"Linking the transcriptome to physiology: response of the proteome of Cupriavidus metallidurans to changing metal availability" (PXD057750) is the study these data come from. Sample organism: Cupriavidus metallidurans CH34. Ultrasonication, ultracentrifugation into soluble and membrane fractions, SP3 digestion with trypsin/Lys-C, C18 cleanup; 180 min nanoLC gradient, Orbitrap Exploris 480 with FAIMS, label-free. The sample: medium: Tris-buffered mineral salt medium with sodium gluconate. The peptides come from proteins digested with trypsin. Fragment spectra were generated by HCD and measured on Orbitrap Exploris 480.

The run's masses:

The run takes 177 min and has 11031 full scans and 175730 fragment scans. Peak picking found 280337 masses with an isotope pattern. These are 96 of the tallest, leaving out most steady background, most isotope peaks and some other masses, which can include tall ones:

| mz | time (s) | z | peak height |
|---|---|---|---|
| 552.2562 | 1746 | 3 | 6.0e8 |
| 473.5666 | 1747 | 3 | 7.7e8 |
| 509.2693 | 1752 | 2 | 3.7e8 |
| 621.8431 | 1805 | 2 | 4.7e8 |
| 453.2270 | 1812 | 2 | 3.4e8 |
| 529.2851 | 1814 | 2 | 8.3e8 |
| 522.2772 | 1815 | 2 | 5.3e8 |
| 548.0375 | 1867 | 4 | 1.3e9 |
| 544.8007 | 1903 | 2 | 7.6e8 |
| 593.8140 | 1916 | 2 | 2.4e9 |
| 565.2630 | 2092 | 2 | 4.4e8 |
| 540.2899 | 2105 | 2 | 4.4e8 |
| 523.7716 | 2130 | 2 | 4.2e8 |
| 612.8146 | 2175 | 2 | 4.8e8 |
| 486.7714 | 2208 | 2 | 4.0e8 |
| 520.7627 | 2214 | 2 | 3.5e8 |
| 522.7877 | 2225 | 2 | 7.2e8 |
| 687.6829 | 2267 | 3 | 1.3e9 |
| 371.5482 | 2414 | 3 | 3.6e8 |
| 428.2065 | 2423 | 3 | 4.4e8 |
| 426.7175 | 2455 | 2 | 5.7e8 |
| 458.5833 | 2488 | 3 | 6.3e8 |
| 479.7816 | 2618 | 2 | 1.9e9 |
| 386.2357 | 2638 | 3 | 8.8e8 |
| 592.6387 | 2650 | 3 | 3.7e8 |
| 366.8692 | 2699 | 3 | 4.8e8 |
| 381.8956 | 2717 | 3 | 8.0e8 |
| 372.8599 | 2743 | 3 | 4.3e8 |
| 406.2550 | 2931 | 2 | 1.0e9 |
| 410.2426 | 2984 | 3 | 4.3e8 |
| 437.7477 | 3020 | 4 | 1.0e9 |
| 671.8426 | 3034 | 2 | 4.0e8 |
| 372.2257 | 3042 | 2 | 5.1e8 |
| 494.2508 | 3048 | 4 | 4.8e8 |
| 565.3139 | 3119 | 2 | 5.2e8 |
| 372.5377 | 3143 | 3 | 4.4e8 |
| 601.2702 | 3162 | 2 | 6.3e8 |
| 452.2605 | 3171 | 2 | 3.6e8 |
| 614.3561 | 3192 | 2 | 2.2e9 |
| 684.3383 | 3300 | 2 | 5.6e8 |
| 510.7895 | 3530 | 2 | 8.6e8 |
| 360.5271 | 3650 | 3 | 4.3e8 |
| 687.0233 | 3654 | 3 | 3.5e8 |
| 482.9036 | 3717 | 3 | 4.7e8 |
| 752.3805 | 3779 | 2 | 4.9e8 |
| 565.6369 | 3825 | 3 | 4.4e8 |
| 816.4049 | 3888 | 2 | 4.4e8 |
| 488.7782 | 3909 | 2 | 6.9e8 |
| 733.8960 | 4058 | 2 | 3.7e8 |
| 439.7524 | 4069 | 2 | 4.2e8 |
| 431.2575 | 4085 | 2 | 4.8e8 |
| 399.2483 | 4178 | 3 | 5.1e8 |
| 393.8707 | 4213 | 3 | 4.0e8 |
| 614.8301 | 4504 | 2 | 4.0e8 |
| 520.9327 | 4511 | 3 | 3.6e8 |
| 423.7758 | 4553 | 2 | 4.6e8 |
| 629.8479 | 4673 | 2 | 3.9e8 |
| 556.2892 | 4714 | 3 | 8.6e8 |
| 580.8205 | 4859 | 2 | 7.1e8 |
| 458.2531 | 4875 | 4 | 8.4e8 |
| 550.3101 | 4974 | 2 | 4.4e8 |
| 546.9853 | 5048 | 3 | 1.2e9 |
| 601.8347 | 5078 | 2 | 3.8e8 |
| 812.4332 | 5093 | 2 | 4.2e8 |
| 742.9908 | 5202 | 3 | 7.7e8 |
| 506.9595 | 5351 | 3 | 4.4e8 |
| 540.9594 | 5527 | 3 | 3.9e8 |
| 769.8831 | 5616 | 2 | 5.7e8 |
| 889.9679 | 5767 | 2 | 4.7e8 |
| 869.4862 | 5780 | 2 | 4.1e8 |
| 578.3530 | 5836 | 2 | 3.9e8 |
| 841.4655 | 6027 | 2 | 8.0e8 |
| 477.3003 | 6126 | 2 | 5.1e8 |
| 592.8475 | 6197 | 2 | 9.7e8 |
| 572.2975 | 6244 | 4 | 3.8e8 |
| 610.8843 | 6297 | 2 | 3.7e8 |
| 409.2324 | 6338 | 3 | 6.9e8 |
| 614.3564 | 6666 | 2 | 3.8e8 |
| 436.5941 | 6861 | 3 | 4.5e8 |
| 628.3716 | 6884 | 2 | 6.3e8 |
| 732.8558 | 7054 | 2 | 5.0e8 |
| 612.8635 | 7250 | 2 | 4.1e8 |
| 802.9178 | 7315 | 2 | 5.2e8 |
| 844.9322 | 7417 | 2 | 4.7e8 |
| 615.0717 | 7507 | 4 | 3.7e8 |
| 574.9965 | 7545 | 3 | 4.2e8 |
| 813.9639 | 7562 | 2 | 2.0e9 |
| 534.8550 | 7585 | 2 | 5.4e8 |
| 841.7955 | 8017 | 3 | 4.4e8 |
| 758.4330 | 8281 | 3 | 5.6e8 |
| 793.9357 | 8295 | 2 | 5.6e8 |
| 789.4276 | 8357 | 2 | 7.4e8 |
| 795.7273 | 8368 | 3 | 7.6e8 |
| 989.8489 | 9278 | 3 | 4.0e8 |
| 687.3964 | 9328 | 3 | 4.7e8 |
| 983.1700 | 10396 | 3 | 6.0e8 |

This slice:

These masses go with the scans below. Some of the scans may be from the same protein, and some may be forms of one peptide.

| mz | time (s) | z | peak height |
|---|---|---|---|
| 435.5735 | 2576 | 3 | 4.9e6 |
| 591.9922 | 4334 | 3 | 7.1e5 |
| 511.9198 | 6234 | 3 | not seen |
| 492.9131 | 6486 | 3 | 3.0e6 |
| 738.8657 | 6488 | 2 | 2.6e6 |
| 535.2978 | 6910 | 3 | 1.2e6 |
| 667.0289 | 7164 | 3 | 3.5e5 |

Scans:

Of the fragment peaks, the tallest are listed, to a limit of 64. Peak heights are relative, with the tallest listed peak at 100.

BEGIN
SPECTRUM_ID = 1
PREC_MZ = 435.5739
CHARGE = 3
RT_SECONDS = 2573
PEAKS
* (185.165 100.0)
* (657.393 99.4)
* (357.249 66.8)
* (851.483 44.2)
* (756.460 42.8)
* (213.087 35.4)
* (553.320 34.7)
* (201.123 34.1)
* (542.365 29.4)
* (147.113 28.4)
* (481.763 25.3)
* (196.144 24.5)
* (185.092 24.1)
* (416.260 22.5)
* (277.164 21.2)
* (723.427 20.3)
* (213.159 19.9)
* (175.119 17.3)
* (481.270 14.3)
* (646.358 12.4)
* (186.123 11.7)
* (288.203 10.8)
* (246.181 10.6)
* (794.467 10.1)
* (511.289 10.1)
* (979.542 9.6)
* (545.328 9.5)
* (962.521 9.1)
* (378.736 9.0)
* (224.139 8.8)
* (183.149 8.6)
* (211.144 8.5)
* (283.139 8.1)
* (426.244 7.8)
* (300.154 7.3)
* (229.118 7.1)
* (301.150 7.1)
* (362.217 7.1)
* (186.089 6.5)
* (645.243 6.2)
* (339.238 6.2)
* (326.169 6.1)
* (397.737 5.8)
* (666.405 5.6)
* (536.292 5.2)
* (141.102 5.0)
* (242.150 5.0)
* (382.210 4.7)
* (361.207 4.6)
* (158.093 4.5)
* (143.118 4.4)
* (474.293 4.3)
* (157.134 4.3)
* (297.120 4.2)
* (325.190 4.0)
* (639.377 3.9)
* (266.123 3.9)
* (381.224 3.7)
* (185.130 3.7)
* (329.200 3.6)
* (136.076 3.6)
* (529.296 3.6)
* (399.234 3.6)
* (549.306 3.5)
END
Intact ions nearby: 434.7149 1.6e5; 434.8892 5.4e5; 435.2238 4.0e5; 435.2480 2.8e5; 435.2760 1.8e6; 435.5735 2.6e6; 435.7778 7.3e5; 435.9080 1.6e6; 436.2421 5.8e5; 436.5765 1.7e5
Explained peaks:
175.12 y1
288.20 y2
416.26 y3
553.32 y4
277.16 y4²⁺
666.41 y5
723.43 y6
362.22 y6²⁺
794.47 y7
397.74 y7²⁺
851.48 y8
426.24 y8²⁺
979.54 y9
213.09 b2
326.17 b3
158.09 y1-NH3
399.23 y3-NH3
536.29 y4-NH3
325.19 y5-NH3²⁺
962.52 y9-NH3
481.76 y9-NH3²⁺
185.09 a2
186.09 internal GAG
242.15 internal AGL
Suggested sequence: PDLQGAGLHQIR - very high
Source protein: Prolyl 4-hydroxylase alpha subunit Fe(2+) 2OG dioxygenase domain-containing protein (Rmet_2547, Q1LKA2)

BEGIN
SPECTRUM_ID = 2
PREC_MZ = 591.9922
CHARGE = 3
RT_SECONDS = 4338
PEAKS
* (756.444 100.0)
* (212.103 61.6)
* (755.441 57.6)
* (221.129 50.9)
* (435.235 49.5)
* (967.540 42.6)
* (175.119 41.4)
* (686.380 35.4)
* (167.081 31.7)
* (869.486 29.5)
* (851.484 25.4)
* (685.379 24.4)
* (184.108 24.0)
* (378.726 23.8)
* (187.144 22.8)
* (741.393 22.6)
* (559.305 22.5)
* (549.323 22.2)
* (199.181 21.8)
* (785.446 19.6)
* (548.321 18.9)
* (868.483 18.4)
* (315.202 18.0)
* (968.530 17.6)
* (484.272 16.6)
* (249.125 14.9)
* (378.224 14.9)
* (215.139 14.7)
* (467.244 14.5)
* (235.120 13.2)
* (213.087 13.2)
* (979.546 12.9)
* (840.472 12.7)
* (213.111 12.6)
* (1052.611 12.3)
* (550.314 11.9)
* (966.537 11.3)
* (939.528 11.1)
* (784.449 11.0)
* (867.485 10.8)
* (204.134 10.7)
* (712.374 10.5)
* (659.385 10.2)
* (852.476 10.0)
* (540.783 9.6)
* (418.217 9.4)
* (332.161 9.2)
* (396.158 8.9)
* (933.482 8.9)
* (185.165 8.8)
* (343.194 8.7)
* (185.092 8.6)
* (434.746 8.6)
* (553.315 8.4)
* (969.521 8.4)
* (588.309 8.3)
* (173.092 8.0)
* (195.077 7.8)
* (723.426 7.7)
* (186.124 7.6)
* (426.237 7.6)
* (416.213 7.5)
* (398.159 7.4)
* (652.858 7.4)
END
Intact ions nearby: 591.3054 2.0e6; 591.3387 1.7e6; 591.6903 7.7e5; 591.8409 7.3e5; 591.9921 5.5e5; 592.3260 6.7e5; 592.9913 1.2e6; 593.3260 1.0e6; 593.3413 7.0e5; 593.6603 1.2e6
Compared with scan 1, the neutral mass is about 469.25 Da heavier. Recurring here: scan 1's y1, y4, y6, y8 and y9.
Explained peaks:
175.12 y1
553.32 y4
723.43 y6
851.48 y8
979.55 y9
652.86 y12²⁺
199.18 a2
Suggested sequence: LLQDPDLQGAGLHQIR - moderate
Source protein: Prolyl 4-hydroxylase alpha subunit Fe(2+) 2OG dioxygenase domain-containing protein (Rmet_2547, Q1LKA2), if the peptide is right

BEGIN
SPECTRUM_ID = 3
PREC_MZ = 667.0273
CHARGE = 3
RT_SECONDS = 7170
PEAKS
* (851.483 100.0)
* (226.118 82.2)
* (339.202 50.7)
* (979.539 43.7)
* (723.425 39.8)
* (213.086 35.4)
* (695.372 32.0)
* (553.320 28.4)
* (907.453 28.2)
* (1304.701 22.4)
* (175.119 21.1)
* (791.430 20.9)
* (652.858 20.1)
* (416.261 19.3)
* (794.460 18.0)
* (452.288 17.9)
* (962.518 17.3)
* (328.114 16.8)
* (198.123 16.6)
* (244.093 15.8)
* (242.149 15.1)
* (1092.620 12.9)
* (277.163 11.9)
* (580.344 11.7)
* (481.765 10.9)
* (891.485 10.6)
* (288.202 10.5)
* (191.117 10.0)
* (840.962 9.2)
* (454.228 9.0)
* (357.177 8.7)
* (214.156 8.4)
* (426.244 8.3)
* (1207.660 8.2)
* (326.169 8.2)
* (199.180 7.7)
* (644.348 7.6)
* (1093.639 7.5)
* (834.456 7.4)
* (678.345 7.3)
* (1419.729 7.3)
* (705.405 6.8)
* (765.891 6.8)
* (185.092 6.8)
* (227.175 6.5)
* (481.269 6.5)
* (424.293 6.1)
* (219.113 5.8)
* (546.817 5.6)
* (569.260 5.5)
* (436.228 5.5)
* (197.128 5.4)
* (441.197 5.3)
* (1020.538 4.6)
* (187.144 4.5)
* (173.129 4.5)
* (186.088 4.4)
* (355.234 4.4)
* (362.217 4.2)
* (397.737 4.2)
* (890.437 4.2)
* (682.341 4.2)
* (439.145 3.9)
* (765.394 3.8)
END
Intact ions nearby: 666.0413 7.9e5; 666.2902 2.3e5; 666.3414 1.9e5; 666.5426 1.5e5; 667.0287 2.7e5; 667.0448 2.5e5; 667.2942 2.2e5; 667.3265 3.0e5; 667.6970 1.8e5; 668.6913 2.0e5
Against scan 1, this peptide measures about 694.36 Da heavier. Shared peaks include scan 1's y4²⁺, y6, y6²⁺, y7, y7²⁺, y8, y8²⁺ and y9. Moved by the same mass: scan 1's b2 to 907.45 (b8 here), b3 to 1020.54 (b9 here).
Explained peaks:
175.12 y1
288.20 y2
416.26 y3
553.32 y4
277.16 y4²⁺
723.43 y6
362.22 y6²⁺
794.46 y7
397.74 y7²⁺
851.48 y8
426.24 y8²⁺
979.54 y9
1092.62 y10
546.82 y10²⁺
1207.66 y11
1304.70 y12
652.86 y12²⁺
1419.73 y13
226.12 b2
339.20 b3
452.29 b4
580.34 b5
695.37 b6
907.45 b8
1020.54 b9
834.46 y8-NH3
962.52 y9-NH3
481.77 y9-NH3²⁺
644.35 y12-NH3²⁺
765.39 y14-H2O²⁺
765.89 y14-NH3²⁺
678.35 b6-NH3
890.44 b8-NH3
198.12 a2
424.29 a4
185.09 internal DP-CO
186.09 internal QG
199.18 internal LL-CO
213.09 internal DP
214.16 internal QL-CO
227.18 internal LL
242.15 internal QL
244.09 internal QD
326.17 internal PDL
328.11 internal DPD
355.23 internal QLL
357.18 internal LQD
436.23 internal GLHQ
441.20 internal DPDL
454.23 internal LQDP
Suggested sequence: PQLLQDPDLQGAGLHQIR - very high
Source protein: Prolyl 4-hydroxylase alpha subunit Fe(2+) 2OG dioxygenase domain-containing protein (Rmet_2547, Q1LKA2)

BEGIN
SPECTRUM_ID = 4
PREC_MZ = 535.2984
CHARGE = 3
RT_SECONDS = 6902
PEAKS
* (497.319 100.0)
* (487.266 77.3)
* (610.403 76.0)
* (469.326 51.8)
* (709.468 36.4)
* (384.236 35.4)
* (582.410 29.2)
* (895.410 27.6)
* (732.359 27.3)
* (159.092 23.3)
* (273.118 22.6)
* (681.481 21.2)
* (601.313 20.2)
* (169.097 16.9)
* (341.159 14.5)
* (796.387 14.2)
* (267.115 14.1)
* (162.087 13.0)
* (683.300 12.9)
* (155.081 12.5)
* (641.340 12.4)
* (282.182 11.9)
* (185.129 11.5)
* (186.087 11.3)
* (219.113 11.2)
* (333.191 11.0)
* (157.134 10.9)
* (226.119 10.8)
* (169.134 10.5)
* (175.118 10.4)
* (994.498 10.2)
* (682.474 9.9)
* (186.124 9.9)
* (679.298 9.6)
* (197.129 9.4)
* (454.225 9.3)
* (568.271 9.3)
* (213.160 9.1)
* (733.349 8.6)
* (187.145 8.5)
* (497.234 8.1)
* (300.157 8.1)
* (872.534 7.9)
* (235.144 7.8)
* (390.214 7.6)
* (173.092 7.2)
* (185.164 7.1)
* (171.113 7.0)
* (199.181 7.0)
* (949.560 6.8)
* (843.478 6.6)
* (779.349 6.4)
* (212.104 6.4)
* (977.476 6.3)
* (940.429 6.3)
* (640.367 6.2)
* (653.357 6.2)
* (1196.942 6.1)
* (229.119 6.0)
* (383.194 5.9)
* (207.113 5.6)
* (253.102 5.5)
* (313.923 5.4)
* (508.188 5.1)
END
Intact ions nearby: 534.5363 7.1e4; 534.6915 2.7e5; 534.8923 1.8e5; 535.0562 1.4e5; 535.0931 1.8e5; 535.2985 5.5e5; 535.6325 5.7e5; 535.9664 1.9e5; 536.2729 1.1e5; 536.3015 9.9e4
Explained peaks:
333.19 y2
390.21 y3
487.27 y4
601.31 y5
895.41 y7
384.24 b3
497.32 b4
610.40 b5
709.47 b6
872.53 b7
469.33 a4
582.41 a5
681.48 a6
155.08 internal PG
185.16 internal LV-CO
212.10 internal NP
213.16 internal LV
341.16 internal PGW
159.09 imm W
Suggested sequence: RLNLLVYMNPGWK - very high
Source protein: Prolyl 4-hydroxylase alpha subunit Fe(2+) 2OG dioxygenase domain-containing protein (Rmet_2547, Q1LKA2)

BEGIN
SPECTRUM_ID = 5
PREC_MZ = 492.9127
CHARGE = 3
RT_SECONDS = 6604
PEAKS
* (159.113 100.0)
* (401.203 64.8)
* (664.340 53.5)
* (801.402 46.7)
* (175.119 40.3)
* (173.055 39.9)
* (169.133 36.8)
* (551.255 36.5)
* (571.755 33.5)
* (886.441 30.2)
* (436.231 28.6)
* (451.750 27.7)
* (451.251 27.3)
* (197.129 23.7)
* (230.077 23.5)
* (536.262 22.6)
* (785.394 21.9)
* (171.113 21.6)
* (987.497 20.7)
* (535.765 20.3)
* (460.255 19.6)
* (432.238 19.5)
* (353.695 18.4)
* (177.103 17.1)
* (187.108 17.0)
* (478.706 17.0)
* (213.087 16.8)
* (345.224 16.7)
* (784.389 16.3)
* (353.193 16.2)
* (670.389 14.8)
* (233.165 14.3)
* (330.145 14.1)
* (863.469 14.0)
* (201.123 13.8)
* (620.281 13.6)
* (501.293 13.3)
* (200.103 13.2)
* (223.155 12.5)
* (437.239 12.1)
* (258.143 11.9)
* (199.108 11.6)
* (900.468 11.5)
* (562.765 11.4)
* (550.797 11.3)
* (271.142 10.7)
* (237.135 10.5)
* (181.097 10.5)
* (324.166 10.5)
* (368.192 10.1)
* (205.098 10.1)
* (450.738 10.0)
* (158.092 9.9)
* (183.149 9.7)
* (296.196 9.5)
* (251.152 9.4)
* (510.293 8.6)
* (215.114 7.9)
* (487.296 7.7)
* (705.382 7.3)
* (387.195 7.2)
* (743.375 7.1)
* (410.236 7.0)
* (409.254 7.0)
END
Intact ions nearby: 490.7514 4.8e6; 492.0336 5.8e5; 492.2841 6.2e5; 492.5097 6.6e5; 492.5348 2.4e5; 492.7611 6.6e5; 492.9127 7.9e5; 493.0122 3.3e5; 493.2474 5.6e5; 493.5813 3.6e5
Explained peaks:
175.12 y1
436.23 y3
551.26 y4
664.34 y5
801.40 y6
401.20 y6²⁺
900.47 y7
450.74 y7²⁺
987.50 y8
550.80 y9²⁺
173.06 b2
230.08 b3
158.09 y1-NH3
324.17 internal SVH
Suggested sequence: DGGFLSVHIDFNR - very high
Source protein: Prolyl 4-hydroxylase alpha subunit Fe(2+) 2OG dioxygenase domain-containing protein (Rmet_2547, Q1LKA2)

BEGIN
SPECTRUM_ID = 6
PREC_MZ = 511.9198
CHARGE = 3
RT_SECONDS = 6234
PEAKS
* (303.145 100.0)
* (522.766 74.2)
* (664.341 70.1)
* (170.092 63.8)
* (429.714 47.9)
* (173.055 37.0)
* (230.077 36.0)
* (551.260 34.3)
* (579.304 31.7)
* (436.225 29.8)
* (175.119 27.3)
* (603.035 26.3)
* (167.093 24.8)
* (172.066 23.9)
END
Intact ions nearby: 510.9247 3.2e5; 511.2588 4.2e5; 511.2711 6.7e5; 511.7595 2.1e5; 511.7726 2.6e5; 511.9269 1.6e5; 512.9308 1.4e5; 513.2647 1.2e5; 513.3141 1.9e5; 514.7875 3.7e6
Compared with scan 5, this peptide measures about 57.02 Da heavier. Recurring here: that scan's b2, b3, y1, y3, y4 and y5. Shifted by that mass, divided by the ion's charge: that scan's y6²⁺ to 429.71, y9²⁺ to 579.30.
Explained peaks:
175.12 y1
436.23 y3
551.26 y4
664.34 y5
429.71 y6²⁺
522.77 y8²⁺
579.30 y9²⁺
173.06 b2
230.08 b3
Suggested sequence: DGGFLSVH[Carbamidomethyl]IDFNR - high
Source protein: Prolyl 4-hydroxylase alpha subunit Fe(2+) 2OG dioxygenase domain-containing protein (Rmet_2547, Q1LKA2)

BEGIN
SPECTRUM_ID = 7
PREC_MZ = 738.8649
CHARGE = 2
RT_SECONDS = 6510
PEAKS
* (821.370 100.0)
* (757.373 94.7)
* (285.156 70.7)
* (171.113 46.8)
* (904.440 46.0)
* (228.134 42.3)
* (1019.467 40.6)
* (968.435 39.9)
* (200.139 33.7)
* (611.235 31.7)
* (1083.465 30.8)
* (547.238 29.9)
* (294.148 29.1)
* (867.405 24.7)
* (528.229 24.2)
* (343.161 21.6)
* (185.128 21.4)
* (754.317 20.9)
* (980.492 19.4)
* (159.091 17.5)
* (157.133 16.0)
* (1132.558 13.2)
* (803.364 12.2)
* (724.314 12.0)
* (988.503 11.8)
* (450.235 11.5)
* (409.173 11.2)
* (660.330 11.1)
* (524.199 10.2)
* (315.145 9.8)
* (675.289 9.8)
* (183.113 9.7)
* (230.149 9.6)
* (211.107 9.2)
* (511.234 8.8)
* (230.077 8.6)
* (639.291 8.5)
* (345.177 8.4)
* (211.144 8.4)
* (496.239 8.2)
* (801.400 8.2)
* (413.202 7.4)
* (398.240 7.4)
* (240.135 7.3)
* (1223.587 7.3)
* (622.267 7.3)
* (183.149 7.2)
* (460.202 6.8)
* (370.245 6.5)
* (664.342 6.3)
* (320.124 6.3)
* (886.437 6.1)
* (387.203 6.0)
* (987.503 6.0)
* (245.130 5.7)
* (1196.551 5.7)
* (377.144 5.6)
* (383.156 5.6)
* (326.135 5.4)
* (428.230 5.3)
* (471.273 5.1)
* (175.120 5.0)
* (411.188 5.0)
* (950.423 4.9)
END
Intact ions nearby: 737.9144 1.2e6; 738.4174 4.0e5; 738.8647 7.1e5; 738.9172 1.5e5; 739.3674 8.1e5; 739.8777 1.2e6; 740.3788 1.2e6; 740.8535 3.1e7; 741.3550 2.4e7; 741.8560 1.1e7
The same neutral mass as scan 5, at another charge, but 2 min earlier. The peaks in common include that scan's b3, y1, y5, y6 and y8.
Explained peaks:
175.12 y1
664.34 y5
801.40 y6
987.50 y8
230.08 b3
377.14 b4
Suggested sequence: DGGFLSVHIDFNR - high
Source protein: Prolyl 4-hydroxylase alpha subunit Fe(2+) 2OG dioxygenase domain-containing protein (Rmet_2547, Q1LKA2)

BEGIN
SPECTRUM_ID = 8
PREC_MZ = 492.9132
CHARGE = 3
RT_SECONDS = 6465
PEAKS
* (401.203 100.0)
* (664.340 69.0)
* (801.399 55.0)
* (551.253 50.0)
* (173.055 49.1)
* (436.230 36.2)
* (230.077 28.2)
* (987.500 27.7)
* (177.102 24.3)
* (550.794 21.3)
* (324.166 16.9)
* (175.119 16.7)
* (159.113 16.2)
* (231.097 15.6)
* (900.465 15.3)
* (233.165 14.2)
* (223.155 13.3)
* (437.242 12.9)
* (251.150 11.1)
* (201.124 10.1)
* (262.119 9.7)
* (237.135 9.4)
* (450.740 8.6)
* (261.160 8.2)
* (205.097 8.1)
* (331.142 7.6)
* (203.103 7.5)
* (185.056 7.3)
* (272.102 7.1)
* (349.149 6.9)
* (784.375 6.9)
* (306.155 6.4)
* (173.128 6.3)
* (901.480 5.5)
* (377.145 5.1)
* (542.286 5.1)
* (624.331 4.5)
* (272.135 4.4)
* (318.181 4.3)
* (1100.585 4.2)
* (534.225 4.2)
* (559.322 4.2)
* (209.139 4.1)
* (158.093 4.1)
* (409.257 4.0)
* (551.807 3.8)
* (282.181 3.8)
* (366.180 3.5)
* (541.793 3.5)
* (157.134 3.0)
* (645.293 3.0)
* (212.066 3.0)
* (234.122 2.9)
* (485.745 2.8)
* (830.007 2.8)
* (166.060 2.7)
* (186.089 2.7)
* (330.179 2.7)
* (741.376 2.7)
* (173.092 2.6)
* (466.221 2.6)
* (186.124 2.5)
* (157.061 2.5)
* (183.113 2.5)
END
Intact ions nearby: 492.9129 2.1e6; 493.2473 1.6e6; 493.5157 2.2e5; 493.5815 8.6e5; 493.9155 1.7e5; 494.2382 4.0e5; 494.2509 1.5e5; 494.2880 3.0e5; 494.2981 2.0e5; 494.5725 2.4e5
Same precursor as scan 5, but 2 min earlier. Shared peaks include scan 5's y4, y5, y6, y6²⁺, y7, y7²⁺, y8 and y9²⁺.
Explained peaks:
175.12 y1
436.23 y3
551.25 y4
664.34 y5
801.40 y6
401.20 y6²⁺
900.47 y7
450.74 y7²⁺
987.50 y8
1100.59 y9
550.79 y9²⁺
624.33 y10²⁺
173.06 b2
230.08 b3
377.15 b4
158.09 y1-NH3
272.14 y2-NH3
534.23 y4-NH3
784.38 y6-NH3
485.75 y8-NH3²⁺
541.79 y9-H2O²⁺
542.29 y9-NH3²⁺
212.07 b3-H2O
349.15 a4
173.13 internal LS-CO
177.10 internal GF-CO
183.11 internal LS-H2O
201.12 internal LS
205.10 internal GF
209.14 internal VH-CO
223.16 internal HI-CO
233.17 internal FL-CO
234.12 internal FN-CO
237.14 internal VH
251.15 internal HI
261.16 internal FL
262.12 internal FN
306.16 internal SVH-H2O
318.18 internal GFL
324.17 internal SVH
366.18 internal HID
Suggested sequence: DGGFLSVHIDFNR - very high
Source protein: Prolyl 4-hydroxylase alpha subunit Fe(2+) 2OG dioxygenase domain-containing protein (Rmet_2547, Q1LKA2)

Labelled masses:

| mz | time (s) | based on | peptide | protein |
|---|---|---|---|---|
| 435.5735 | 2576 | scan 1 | PDLQGAGLHQIR | Prolyl 4-hydroxylase alpha subunit Fe(2+) 2OG dioxygenase domain-containing protein (Q1LKA2) |
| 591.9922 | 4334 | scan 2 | LLQDPDLQGAGLHQIR (uncertain) | Prolyl 4-hydroxylase alpha subunit Fe(2+) 2OG dioxygenase domain-containing protein (Q1LKA2), if the peptide is right |
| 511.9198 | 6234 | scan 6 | DGGFLSVH[Carbamidomethyl]IDFNR | Prolyl 4-hydroxylase alpha subunit Fe(2+) 2OG dioxygenase domain-containing protein (Q1LKA2) |
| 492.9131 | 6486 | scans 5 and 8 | DGGFLSVHIDFNR | Prolyl 4-hydroxylase alpha subunit Fe(2+) 2OG dioxygenase domain-containing protein (Q1LKA2) |
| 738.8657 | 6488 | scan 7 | DGGFLSVHIDFNR | Prolyl 4-hydroxylase alpha subunit Fe(2+) 2OG dioxygenase domain-containing protein (Q1LKA2) |
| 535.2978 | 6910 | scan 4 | RLNLLVYMNPGWK | Prolyl 4-hydroxylase alpha subunit Fe(2+) 2OG dioxygenase domain-containing protein (Q1LKA2) |
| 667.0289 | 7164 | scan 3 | PQLLQDPDLQGAGLHQIR | Prolyl 4-hydroxylase alpha subunit Fe(2+) 2OG dioxygenase domain-containing protein (Q1LKA2) |

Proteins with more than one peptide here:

- Scans 1, 3, 4, 5, 6, 7 and 8: 4 peptides of Prolyl 4-hydroxylase alpha subunit Fe(2+) 2OG dioxygenase domain-containing protein (Rmet_2547, Q1LKA2). These scans cover residues 116-146 and 155-167 of its 277 residues. Scan 2 may belong here too.